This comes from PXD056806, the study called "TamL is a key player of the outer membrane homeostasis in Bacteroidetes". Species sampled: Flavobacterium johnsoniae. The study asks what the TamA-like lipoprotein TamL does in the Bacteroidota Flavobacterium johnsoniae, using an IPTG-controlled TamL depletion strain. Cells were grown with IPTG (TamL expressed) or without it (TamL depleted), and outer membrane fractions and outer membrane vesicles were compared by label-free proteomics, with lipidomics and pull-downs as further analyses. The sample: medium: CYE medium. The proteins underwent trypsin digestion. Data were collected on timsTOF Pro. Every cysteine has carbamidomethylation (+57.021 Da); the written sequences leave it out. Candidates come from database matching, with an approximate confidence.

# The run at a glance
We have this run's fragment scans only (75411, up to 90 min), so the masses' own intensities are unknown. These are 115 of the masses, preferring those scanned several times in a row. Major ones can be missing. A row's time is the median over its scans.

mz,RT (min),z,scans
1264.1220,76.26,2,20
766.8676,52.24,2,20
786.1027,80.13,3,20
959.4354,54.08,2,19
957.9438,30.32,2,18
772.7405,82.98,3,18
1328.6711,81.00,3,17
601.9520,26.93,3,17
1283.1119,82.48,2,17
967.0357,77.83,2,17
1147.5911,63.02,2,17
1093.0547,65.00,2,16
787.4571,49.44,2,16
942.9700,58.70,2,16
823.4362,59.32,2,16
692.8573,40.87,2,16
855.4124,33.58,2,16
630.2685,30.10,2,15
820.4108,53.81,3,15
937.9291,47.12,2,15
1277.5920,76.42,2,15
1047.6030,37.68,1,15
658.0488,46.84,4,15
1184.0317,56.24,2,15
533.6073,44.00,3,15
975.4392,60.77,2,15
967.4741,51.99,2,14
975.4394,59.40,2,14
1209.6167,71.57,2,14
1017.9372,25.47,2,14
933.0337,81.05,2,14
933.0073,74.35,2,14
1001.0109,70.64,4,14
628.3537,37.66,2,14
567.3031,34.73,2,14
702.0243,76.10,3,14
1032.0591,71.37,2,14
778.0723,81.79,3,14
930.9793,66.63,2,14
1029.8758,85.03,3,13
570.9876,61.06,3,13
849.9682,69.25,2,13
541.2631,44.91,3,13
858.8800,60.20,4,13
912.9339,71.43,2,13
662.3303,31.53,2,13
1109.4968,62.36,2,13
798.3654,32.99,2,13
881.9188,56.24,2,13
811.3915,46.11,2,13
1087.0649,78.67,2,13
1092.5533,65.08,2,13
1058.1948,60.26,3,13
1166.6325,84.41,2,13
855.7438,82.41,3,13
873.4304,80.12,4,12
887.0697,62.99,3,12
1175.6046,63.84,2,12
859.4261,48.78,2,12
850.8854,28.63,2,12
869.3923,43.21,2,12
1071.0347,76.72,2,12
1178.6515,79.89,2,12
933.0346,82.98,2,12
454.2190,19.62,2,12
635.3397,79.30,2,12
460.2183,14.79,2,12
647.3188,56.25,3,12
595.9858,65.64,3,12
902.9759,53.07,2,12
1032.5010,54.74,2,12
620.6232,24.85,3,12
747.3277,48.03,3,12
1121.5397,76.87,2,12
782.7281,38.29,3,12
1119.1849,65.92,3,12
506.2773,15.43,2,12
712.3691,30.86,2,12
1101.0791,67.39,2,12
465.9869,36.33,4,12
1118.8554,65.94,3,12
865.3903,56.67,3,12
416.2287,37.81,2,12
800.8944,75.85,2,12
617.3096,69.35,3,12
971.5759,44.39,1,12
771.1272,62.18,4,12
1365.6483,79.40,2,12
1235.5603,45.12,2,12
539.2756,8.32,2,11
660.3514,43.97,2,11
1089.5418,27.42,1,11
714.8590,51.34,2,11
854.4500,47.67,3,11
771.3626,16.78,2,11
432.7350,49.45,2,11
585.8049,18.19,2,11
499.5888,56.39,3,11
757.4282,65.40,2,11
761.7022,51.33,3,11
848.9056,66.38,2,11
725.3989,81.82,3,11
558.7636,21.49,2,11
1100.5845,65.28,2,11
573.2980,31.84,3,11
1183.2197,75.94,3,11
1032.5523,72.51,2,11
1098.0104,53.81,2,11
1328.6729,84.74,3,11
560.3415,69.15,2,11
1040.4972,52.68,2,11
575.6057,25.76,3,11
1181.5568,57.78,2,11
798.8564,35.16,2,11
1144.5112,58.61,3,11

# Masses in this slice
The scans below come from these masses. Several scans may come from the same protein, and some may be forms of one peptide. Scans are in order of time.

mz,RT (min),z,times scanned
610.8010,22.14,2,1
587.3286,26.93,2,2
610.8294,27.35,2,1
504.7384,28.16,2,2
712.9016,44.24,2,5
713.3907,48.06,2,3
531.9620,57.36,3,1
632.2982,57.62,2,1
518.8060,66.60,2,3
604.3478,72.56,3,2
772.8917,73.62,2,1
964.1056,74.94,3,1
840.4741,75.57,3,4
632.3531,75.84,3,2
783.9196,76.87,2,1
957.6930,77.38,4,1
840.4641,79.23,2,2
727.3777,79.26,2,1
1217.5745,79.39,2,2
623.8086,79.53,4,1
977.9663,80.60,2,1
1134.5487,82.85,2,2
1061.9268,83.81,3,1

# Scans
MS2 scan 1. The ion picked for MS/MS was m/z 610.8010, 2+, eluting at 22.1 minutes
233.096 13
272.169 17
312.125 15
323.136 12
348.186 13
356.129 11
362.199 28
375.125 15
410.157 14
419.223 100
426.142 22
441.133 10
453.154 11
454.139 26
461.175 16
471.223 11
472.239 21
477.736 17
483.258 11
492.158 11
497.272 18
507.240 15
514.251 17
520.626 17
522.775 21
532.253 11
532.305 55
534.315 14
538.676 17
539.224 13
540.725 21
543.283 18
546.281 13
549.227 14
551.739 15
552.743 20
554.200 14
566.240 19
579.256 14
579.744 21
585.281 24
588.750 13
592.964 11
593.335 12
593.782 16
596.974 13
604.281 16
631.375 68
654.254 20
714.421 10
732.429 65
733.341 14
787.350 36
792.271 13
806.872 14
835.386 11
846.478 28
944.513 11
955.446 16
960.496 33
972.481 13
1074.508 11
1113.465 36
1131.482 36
Matches:
  EMNNTVIGSAGK: 0.99
From: Cobalt-zinc-cadmium resistance protein CzcA (SAMN05444388_1253, A0A1M6Y2J2)
Annotated peaks:
y5+	419.223
y7+	631.375
y8+	732.429
y6+	532.305
y10+	960.496
y4+	362.199
y9+	846.478
y10-NH3++	472.239
a2+	233.096
y11++	546.281
b11+	1074.508
y8-H2O+	714.421

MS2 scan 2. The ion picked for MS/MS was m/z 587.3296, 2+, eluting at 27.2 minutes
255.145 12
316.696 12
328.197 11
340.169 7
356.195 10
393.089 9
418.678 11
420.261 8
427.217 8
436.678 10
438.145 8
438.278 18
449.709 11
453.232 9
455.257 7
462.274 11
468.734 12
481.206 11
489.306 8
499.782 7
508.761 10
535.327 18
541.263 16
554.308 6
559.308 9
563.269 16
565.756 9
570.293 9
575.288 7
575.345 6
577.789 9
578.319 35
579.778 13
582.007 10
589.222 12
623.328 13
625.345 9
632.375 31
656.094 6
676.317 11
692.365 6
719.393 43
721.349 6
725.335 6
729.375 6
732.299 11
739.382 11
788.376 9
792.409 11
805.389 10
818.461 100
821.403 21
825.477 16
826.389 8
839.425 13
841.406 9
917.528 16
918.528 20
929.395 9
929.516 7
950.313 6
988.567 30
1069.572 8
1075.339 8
Matches:
  NAAVVTETIQK: 0.99
From: Cobalt-zinc-cadmium resistance protein CzcA (SAMN05444388_1253, A0A1M6Y2J2)
Annotated peaks:
y7+	818.461
y6+	719.393
parent-H2O++	578.319
y9+	988.567
y8+	917.528
a4+	328.197
b4+	356.195
y4+	489.306
b5+	455.257

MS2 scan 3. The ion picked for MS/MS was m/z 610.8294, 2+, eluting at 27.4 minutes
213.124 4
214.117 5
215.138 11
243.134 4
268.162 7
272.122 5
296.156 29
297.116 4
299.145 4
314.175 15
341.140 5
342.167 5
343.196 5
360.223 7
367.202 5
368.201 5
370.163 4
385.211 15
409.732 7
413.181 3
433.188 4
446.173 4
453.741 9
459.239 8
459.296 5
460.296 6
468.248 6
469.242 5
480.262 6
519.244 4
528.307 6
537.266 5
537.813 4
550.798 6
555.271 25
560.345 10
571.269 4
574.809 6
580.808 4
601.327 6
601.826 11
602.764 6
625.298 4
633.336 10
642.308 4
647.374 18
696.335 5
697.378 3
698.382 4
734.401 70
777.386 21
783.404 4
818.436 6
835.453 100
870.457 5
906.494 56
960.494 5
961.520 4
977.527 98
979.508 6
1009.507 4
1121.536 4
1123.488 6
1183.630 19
Matches: no confident match

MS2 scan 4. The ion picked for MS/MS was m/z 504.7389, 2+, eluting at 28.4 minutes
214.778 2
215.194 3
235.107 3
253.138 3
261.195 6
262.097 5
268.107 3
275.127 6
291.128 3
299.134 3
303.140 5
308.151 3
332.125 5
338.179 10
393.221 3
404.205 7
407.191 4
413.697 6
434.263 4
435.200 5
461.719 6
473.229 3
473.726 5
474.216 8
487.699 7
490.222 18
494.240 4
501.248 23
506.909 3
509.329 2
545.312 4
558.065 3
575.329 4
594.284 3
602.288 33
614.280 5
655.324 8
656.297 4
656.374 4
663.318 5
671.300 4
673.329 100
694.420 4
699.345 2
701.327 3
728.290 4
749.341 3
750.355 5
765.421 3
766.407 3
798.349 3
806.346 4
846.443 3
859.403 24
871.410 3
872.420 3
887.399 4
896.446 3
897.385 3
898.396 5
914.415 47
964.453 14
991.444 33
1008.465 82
Matches: no reliable match

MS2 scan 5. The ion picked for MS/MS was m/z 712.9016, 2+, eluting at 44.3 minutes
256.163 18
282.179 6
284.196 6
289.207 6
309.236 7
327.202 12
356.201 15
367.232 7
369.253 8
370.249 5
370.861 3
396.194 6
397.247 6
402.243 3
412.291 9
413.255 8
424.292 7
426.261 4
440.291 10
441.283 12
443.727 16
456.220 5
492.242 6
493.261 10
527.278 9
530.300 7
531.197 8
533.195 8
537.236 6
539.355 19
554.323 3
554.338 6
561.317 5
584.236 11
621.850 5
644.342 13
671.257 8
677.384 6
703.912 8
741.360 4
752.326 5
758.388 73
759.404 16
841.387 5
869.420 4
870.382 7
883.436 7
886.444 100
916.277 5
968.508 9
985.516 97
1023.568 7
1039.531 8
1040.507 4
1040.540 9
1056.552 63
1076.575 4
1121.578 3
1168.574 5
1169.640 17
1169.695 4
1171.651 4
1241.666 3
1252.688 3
Matches:
  AIALAVQNNQNLR: 0.99
From: Cobalt-zinc-cadmium resistance protein CzcA (SAMN05444388_1253, A0A1M6Y2J2)
Annotated peaks:
y7+	886.444
y8+	985.516
y6+	758.388
y9+	1056.552
b6+	539.355
b3+	256.163
y10+	1169.640
y7++	443.727
y5+	644.342
b5+	440.291
y8++	493.261
a5+	412.291
y9-NH3+ iso1	1040.540
y8-NH3+	968.508
b4+	369.253
y9-NH3+	1039.531
y4+	530.300
b10+	1023.568
internal LAV	284.196
y12++	677.384
internal VQNN	456.220
y6-NH3+	741.360
y7-NH3+	869.420
y3+	402.243

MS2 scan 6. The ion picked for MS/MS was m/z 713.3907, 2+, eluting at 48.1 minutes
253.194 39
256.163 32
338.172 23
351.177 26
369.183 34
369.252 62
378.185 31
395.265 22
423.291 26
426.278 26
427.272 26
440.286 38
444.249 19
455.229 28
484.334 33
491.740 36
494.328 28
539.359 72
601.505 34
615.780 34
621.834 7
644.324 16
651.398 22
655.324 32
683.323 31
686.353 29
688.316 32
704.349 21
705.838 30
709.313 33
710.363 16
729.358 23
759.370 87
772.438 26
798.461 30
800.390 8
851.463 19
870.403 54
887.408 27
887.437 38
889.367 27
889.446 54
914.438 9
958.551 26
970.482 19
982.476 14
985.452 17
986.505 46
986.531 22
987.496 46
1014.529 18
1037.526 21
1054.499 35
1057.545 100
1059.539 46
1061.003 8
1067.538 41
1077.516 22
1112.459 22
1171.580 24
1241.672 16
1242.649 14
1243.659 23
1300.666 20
Matches:
  AIALAVQNN[Deamidated]QNLR: 0.30
  AIALAVQNNQ[Deamidated]NLR: 0.30
  AIALAVQNNQN[Deamidated]LR: 0.20
  AIALAVQN[Deamidated]NQNLR: 0.20
The doubt is over which residue is modified.
From: Cobalt-zinc-cadmium resistance protein CzcA (SAMN05444388_1253, A0A1M6Y2J2)
Annotated peaks, taking the likeliest candidate:
y9+	1057.545
y6+	759.370
b6+	539.359
b4+	369.252
y7-NH3+	870.403
y8+	986.505
b5+	440.286
y7+	887.437
b3+	256.163
y11+	1241.672

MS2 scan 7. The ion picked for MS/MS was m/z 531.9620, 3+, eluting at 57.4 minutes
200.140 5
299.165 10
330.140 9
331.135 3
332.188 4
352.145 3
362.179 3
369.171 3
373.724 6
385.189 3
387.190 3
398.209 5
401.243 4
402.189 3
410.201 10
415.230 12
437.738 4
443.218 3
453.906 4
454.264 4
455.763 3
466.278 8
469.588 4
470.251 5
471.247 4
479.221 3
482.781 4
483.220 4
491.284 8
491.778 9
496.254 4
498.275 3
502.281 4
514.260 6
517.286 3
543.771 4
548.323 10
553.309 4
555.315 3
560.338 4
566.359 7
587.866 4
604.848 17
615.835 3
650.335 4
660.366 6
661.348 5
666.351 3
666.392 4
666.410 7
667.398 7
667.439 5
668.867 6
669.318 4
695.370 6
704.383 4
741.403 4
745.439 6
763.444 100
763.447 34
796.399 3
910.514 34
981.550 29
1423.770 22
Matches:
  GISQNIAFPTVYKR: 0.99
From: Cobalt-zinc-cadmium resistance protein CzcA (SAMN05444388_1253, A0A1M6Y2J2)
Annotated peaks:
y6+	763.447
y7+	910.514
y8+	981.550
y12+	1423.770
y10++	604.848
y4-NH3+	548.323
internal SQN	330.140
y3+	466.278
y8++	491.284
y11-NH3++	660.366
y11++	668.867
y6-H2O+	745.439
y5+	666.392
b5-NH3+	483.220
b7-H2O+	666.351
y7++	455.763
b4-NH3+	369.171

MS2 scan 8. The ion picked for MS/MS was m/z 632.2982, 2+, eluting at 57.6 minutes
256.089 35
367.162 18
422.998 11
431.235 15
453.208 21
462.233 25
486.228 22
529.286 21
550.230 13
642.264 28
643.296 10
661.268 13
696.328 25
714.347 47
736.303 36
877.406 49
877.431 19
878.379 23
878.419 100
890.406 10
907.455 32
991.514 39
Matches:
  ADSLYADFYAK: 0.90
From: Cobalt-zinc-cadmium resistance protein CzcA (SAMN05444388_1253, A0A1M6Y2J2)
Annotated peaks:
y7+	877.406
y6+	714.347
b7+	736.303
b3-H2O+	256.089
y6-H2O+	696.328

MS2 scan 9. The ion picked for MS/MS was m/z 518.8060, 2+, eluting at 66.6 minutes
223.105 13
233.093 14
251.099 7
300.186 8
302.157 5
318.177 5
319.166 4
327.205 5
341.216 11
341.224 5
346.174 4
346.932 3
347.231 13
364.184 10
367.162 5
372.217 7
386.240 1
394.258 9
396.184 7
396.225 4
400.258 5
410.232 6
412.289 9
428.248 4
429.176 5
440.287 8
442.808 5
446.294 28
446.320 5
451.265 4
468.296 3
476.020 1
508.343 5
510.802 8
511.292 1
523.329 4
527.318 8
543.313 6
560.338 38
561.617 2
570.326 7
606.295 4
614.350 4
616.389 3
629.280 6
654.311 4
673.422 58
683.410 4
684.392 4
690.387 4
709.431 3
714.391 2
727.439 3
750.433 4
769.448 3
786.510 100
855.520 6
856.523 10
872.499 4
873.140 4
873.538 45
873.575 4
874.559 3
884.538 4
Matches:
  YSLLNVSLK: 0.99
From: Cobalt-zinc-cadmium resistance protein CzcA (SAMN05444388_1253, A0A1M6Y2J2)
Annotated peaks:
y7+	786.510
y6+	673.422
y8+	873.538
y5+	560.338
y4+	446.294
b2-H2O+	233.093
y3+	347.231
a2+	223.105
internal LLN	341.216
b3+	364.184
y8-NH3+	856.523
internal LLNV	440.287
b2+	251.099
y8-H2O+	855.520
y5-NH3+	543.313
b3-H2O+	346.174
internal SLLN	428.248
b8-H2O+	872.499
b6+	690.387

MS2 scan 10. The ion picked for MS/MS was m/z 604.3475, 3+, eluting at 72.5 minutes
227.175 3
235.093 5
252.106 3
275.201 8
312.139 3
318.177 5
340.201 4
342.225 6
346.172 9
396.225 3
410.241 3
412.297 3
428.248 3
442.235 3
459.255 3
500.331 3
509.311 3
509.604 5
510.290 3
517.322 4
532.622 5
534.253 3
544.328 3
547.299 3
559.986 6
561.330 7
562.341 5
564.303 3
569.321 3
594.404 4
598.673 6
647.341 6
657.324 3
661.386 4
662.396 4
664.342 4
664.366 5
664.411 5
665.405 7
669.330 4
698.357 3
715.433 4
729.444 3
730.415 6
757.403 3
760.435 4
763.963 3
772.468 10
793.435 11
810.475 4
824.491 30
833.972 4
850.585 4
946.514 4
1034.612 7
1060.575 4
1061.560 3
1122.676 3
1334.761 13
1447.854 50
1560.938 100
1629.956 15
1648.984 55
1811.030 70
Against scan 9, this peptide measures about 774.42 Da heavier. Shifted by that mass: that scan's y5+ to 1334.761 (y11+ here), y6+ to 1447.854 (y12+ here), y7+ to 1560.938 (y13+ here).
Matches:
  YSLLNVSLKEFELKK: 0.99
From: Cobalt-zinc-cadmium resistance protein CzcA (SAMN05444388_1253, A0A1M6Y2J2)
Annotated peaks:
y13+	1560.938
parent+	1811.030
y12+	1447.854
y14++	824.491
y14-H2O+	1629.956
y11+	1334.761
y6+	793.435
y13-NH3++	772.468
b3-H2O+	346.172
y9++	561.330
y8+	1034.612
parent-NH3+++	598.673
y5+	664.411
y12-H2O++	715.433
internal SLLN	428.248
internal LL	227.175
b4-H2O+	459.255
internal KEFE	534.253
y8-NH3++	509.311

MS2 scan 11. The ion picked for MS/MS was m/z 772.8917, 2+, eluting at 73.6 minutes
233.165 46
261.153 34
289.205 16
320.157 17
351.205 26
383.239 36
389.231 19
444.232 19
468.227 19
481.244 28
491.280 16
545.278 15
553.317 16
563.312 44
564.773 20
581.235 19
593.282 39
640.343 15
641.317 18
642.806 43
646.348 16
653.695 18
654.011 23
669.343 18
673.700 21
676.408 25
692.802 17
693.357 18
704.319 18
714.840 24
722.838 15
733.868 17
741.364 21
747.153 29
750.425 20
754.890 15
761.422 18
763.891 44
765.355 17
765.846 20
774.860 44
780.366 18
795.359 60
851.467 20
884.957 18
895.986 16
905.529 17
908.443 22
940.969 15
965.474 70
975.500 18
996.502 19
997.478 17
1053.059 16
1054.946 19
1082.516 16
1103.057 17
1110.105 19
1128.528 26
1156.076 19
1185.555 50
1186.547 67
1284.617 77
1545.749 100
Matches:
  FIVGYGLDYDGLGR: 0.90
From: Hypoxanthine phosphoribosyltransferase (Fjoh_0421, A5FMV8)
Annotated peaks:
y12+	1284.617
y9+	965.474
y7+	795.359
y11+	1185.555
a2+	233.165
parent-H2O++	763.891
y12++	642.806
y11++	593.282
y10+	1128.528
y8+	908.443
b7+	750.425
y10++	564.773
internal VGY	320.157

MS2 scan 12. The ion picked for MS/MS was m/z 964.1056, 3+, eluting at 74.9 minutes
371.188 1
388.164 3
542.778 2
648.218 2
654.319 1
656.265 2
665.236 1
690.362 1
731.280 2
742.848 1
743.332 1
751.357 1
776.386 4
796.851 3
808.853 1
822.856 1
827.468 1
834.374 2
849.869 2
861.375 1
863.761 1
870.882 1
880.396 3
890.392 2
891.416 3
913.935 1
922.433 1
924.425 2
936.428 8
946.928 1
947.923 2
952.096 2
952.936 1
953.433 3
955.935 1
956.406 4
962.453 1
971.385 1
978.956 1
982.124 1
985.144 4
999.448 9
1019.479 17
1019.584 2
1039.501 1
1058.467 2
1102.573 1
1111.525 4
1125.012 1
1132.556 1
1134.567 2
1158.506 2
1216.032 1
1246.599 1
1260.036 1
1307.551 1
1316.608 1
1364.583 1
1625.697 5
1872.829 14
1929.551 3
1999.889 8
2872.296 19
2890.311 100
Matches:
  GHEGFLGDSVLGEWCNIGADSNNSNLK: 0.90
From: UDP-N-acetylglucosamine diphosphorylase/glucosamine-1-phosphate N-acetyltransferase (SAMN05444388_10389, A0A1M5KII4)
Annotated peaks:
parent+	2890.311
y10+	1019.479
b10+	999.448
b19+	1999.889
b17++	936.428
y7+	776.386
b18-NH3++	956.406
y8+	891.416
y14++	796.851
internal CNI	388.164
b22++	1158.506
b14++	742.848
b25-NH3++	1307.551
b15++	822.856
b18-H2O++	955.935
y11+	1132.556
b16-H2O++	870.882
y12+	1246.599
y15++	861.375
y9+	962.453

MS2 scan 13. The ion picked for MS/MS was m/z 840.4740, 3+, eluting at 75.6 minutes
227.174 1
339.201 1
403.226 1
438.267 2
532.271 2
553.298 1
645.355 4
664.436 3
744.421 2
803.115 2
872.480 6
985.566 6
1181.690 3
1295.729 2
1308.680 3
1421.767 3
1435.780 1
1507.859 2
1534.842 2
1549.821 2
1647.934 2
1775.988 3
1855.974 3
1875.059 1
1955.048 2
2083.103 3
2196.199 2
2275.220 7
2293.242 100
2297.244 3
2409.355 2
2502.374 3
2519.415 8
Matches:
  IIPLQVDETSKNPVIQVLEQQK: 0.99
From: Cobalt-zinc-cadmium resistance protein CzcA (SAMN05444388_1253, A0A1M6Y2J2)
Annotated peaks:
y20+	2293.242
parent+	2519.415
y20-H2O+	2275.220
y8+	985.566
y7+	872.480
y5+	645.355
y10+	1181.690
y18+	2083.103
b16+	1775.988
y16+	1855.974
b6+	664.436
b15+	1647.934
b14+	1534.842
y6+	744.421
y17+	1955.048
y4+	532.271
y19+	2196.199
internal PLQV	438.267
y11+	1295.729
b17+	1875.059
b2+	227.174
b13+	1435.780
internal PLQVD	553.298
y3+	403.226
internal PLQ	339.201

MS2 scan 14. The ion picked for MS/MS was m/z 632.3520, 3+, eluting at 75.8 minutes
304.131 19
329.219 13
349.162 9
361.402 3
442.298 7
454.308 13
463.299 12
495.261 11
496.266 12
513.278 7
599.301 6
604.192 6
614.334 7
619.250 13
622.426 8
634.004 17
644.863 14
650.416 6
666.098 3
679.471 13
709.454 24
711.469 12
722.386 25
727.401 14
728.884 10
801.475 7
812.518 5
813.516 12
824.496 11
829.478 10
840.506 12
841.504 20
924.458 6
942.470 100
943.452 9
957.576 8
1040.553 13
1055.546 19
Matches:
  SKLLPGLMIGYNLNSFK: 0.90
From: Cobalt-zinc-cadmium resistance protein CzcA (SAMN05444388_1253, A0A1M6Y2J2)
Annotated peaks:
y8+	942.470
y6+	722.386
b7+	709.454
y9+	1055.546
b3+	329.219
b8+	840.506
y4+	495.261
b4+	442.298
y8-H2O+	924.458

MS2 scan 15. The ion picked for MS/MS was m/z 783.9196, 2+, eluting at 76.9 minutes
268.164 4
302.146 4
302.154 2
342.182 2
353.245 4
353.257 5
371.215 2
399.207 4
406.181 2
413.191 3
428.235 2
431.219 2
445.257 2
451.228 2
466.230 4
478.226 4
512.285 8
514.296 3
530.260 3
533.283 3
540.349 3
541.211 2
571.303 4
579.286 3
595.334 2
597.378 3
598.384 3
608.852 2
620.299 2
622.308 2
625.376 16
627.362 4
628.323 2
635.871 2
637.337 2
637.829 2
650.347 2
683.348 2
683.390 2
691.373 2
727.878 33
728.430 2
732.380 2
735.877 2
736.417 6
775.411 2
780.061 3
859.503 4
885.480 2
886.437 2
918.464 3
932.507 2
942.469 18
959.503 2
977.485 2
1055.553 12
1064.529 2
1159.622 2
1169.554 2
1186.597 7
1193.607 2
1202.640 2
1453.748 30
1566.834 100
Compared with scan 14, this peptide measures about 328.21 Da lighter. Shared peaks include scan 14's y8+ and y9+. Moved by the same mass: that scan's b8+ to 512.285 (b5+ here).
Matches:
  LPGLMIGYNLNSFK: 0.90
From: Cobalt-zinc-cadmium resistance protein CzcA (SAMN05444388_1253, A0A1M6Y2J2)
Annotated peaks:
parent+	1566.834
y13+	1453.748
y8+	942.469
b6+	625.376
y9+	1055.553
b5+	512.285
y10+	1186.597
internal PGLM	399.207
y4-NH3+	478.226
b3+	268.164
a6+	597.378
internal GLM	302.154
y11++	650.347
parent-NH3++	775.411
b9+	959.503
y10-NH3+	1169.554

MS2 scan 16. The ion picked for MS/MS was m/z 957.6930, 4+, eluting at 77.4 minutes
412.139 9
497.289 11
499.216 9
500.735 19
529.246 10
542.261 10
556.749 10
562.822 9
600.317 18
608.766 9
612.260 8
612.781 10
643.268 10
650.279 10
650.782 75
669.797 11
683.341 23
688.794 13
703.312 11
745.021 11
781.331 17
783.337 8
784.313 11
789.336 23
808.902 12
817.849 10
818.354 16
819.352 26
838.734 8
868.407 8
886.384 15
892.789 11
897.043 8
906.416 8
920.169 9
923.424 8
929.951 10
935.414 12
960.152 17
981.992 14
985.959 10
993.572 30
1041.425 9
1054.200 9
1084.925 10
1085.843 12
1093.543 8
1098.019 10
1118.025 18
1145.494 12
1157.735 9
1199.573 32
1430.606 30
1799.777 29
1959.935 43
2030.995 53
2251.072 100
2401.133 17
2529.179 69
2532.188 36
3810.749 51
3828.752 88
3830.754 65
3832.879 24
Matches:
  AKPEEQGAGDQGMMFGYATNETENFMPLALDLSHK: 0.90
From: S-adenosylmethionine synthase (metK, A5FJU1)
Annotated peaks:
y20+	2251.072
y22+	2529.179
y18+	2030.995
y17+	1959.935
y21++	1199.573
y9+	993.572
b14+	1430.606
b15++	789.336
b6+	683.341
b16++ iso1	818.354
y9++	497.289
b13++	650.279
b16++	817.849
y16++	929.951
internal PEEQGA	612.260
b9+	868.407
y24+++	906.416

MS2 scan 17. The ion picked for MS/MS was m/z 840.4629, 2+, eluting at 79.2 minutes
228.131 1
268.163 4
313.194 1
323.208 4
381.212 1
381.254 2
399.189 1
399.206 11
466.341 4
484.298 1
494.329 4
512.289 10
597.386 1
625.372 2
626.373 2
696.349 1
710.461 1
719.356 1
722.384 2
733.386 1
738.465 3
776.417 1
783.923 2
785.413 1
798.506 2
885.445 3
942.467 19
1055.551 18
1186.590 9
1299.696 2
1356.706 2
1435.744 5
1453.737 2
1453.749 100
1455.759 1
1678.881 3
Compared with scan 15, the neutral mass is about 113.09 Da heavier. The peaks in common include scan 15's y8+, y9+, y10+ and y13+. Moved by the same mass: that scan's b3+ to 381.254 (b4+ here), b5+ to 625.372 (b6+ here), b6+ to 738.465 (b7+ here).
Matches:
  LLPGLMIGYNLNSFK: 0.99
From: Cobalt-zinc-cadmium resistance protein CzcA (SAMN05444388_1253, A0A1M6Y2J2)
Annotated peaks:
y13+	1453.749
y8+	942.467
y9+	1055.551
internal PGLM	399.206
internal PGLMI	512.289
y10+	1186.590
y13-H2O+	1435.744
internal LPG	268.163
a5+	466.341
b5+	494.329
b7+	738.465
y7+	885.445
y14++	783.923
y6+	722.384
b4+	381.254
y12+	1356.706
b6+	625.372
b12+	1299.696
y3+	381.212
a7+	710.461

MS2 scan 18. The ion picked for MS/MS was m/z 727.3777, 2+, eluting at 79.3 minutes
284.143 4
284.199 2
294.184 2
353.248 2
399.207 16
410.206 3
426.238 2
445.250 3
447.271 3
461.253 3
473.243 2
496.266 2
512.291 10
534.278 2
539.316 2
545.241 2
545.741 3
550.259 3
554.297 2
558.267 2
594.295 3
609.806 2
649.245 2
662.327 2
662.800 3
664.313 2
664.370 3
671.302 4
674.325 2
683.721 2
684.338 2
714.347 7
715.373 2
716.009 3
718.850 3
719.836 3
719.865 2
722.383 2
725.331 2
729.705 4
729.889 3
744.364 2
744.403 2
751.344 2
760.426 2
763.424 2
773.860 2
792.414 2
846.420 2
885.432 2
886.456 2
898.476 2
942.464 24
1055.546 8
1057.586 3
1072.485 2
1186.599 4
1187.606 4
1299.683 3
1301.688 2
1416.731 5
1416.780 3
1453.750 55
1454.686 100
Against scan 15, this peptide measures about 113.08 Da lighter. The peaks in common include scan 15's y8+, y9+ and y10+. Shifted by that mass: that scan's b5+ to 399.207 (b4+ here), b6+ to 512.291 (b5+ here), b9+ to 846.420 (b8+ here).
Matches:
  PGLMIGYNLNSFK: 0.99
From: Cobalt-zinc-cadmium resistance protein CzcA (SAMN05444388_1253, A0A1M6Y2J2)
Annotated peaks:
parent+	1453.750
y8+	942.464
b4+	399.207
b5+	512.291
y9+	1055.546
y10+ iso1	1187.606
y10+	1186.599
y11+	1299.683
y7+	885.432
y2+	294.184
y6+	722.383
b8+	846.420

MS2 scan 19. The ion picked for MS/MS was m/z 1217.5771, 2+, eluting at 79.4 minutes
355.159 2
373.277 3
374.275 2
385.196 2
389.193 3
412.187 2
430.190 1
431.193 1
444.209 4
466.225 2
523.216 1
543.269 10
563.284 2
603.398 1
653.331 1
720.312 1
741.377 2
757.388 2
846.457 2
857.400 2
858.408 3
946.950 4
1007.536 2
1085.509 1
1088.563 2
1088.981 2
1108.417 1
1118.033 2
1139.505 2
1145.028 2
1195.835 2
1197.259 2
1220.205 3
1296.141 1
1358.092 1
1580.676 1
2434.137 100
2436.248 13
Matches:
  IGSGEVPTDPMPMDASDMMVILK: 0.90
From: Cobalt-zinc-cadmium resistance protein CzcA (SAMN05444388_1253, A0A1M6Y2J2)
Annotated peaks:
parent+	2434.137
b6+	543.269
b5+	444.209
y3+	373.277
b8+	741.377
y9+	1007.536
y5+	603.398

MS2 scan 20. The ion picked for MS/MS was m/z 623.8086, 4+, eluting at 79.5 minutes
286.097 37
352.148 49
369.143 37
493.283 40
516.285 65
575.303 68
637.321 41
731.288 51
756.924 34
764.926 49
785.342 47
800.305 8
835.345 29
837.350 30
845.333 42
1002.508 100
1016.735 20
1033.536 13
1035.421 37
Matches:
  NIDFDETEAAILEHIFEETKK: 0.60
From: UDP-N-acetylglucosamine diphosphorylase/glucosamine-1-phosphate N-acetyltransferase (SAMN05444388_10389, A0A1M5KII4), if the peptide is right
Annotated peaks:
y8++	516.285
y13++	764.926
b9+	1035.421
b7+	835.345

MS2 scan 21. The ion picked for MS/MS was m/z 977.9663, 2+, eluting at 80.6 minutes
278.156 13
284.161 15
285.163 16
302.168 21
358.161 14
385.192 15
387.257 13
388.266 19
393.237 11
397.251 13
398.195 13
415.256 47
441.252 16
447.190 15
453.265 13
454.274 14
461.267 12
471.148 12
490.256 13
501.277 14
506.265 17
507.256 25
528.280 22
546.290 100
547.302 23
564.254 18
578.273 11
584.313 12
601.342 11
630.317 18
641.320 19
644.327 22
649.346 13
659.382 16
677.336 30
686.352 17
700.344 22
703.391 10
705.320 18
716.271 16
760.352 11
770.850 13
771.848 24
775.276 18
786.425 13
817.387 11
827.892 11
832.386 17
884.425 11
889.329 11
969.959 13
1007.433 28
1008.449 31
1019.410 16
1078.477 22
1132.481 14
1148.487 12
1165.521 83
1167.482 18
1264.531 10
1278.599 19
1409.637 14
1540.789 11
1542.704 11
Matches:
  STLLMMISAFCGHDLMK: 0.99
From: S-adenosylmethionine:tRNA ribosyltransferase-isomerase (queA, A5FMM5)
Annotated peaks:
b5+	546.290
y10+	1165.521
b4+	415.256
b6+	677.336
y8+	1007.433
b5-H2O+	528.280
y6+	700.344
y9+	1078.477
b3+	302.168
y11+	1278.599
y12++	705.320
y4+	506.265
b3-H2O+	284.161
y12+	1409.637
a4+	387.257
y2+	278.156
b4-H2O+	397.251
y13++	770.850
y10-NH3+	1148.487

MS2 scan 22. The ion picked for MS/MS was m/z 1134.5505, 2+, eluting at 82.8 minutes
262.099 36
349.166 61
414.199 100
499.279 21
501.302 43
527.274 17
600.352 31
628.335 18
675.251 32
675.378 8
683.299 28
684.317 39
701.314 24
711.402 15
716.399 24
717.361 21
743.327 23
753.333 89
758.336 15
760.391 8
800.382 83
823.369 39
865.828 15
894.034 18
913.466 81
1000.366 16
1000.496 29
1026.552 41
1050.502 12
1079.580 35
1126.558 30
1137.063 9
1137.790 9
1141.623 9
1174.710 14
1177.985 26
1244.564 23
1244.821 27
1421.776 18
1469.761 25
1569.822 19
Matches:
  VADQISDALIDNFLAFDADSK: 0.90
From: S-adenosylmethionine synthase (metK, A5FJU1)
Annotated peaks:
b4+	414.199
y7+	753.333
b8+	800.382
b9+	913.466
y3+	349.166
b10+	1026.552
b5+	527.274

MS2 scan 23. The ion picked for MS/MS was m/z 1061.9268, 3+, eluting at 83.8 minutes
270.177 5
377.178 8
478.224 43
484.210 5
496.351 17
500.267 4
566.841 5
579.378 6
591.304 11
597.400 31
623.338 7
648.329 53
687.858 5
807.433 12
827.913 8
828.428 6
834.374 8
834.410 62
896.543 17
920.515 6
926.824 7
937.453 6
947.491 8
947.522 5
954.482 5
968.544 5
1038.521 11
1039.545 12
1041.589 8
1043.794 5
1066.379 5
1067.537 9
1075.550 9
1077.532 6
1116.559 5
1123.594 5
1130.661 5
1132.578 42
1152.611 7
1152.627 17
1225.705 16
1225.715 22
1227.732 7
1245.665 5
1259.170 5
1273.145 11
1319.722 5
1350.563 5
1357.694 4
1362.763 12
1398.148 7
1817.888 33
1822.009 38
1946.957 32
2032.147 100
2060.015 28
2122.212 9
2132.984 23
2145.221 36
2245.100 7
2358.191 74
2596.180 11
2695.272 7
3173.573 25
Matches:
  NLEDVQNLLIPIPSGNQIPLSQLAEVQIK: 0.60
From: Cobalt-zinc-cadmium resistance protein CzcA (SAMN05444388_1253, A0A1M6Y2J2), if the peptide is right
Annotated peaks:
y19+	2032.147
y17+	1822.009
y20+	2145.221
y11+	1225.715
b10+	1152.627
b12+	1362.763
b9+	1039.545

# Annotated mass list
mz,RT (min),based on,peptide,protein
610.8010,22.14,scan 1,EMNNTVIGSAGK,Cobalt-zinc-cadmium resistance protein CzcA (A0A1M6Y2J2)
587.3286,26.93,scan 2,NAAVVTETIQK,Cobalt-zinc-cadmium resistance protein CzcA (A0A1M6Y2J2)
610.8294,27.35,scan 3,unknown,-
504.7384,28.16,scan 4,unknown,-
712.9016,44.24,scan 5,AIALAVQNNQNLR,Cobalt-zinc-cadmium resistance protein CzcA (A0A1M6Y2J2)
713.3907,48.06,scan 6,AIALAVQNN[Deamidated]QNLR (site uncertain),Cobalt-zinc-cadmium resistance protein CzcA (A0A1M6Y2J2)
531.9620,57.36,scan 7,GISQNIAFPTVYKR,Cobalt-zinc-cadmium resistance protein CzcA (A0A1M6Y2J2)
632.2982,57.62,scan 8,ADSLYADFYAK,Cobalt-zinc-cadmium resistance protein CzcA (A0A1M6Y2J2)
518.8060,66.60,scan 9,YSLLNVSLK,Cobalt-zinc-cadmium resistance protein CzcA (A0A1M6Y2J2)
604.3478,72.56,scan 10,YSLLNVSLKEFELKK,Cobalt-zinc-cadmium resistance protein CzcA (A0A1M6Y2J2)
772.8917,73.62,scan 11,FIVGYGLDYDGLGR,Hypoxanthine phosphoribosyltransferase (A5FMV8)
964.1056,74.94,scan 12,GHEGFLGDSVLGEWCNIGADSNNSNLK,UDP-N-acetylglucosamine diphosphorylase/glucosamine-1-phosphate N-acetyltransferase (A0A1M5KII4)
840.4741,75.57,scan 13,IIPLQVDETSKNPVIQVLEQQK,Cobalt-zinc-cadmium resistance protein CzcA (A0A1M6Y2J2)
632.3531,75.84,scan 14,SKLLPGLMIGYNLNSFK,Cobalt-zinc-cadmium resistance protein CzcA (A0A1M6Y2J2)
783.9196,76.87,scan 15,LPGLMIGYNLNSFK,Cobalt-zinc-cadmium resistance protein CzcA (A0A1M6Y2J2)
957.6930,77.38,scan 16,AKPEEQGAGDQGMMFGYATNETENFMPLALDLSHK,metK
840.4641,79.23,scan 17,LLPGLMIGYNLNSFK,Cobalt-zinc-cadmium resistance protein CzcA (A0A1M6Y2J2)
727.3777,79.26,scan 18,PGLMIGYNLNSFK,Cobalt-zinc-cadmium resistance protein CzcA (A0A1M6Y2J2)
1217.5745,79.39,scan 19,IGSGEVPTDPMPMDASDMMVILK,Cobalt-zinc-cadmium resistance protein CzcA (A0A1M6Y2J2)
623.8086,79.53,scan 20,NIDFDETEAAILEHIFEETKK (uncertain),"UDP-N-acetylglucosamine diphosphorylase/glucosamine-1-phosphate N-acetyltransferase (A0A1M5KII4), if the peptide is right"
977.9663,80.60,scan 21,STLLMMISAFCGHDLMK,queA
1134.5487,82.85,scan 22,VADQISDALIDNFLAFDADSK,metK
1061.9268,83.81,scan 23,NLEDVQNLLIPIPSGNQIPLSQLAEVQIK (uncertain),"Cobalt-zinc-cadmium resistance protein CzcA (A0A1M6Y2J2), if the peptide is right"

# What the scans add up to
- Scans 1, 2, 5, 6, 7, 8, 9, 10, 13, 14, 15, 17, 18 and 19: 13 peptides of Cobalt-zinc-cadmium resistance protein CzcA (SAMN05444388_1253, A0A1M6Y2J2). These scans cover residues 436-447, 614-636, 1075-1087, 1128-1141, 1152-1166, 1188-1198, 1259-1280, 1292-1308 and 1392-1402 of its 1446 residues. Scan 23 may belong here too.
- Scans 16 and 22: 2 peptides of S-adenosylmethionine synthase (metK, A5FJU1). These scans cover residues 18-38 and 109-143 of its 416 residues.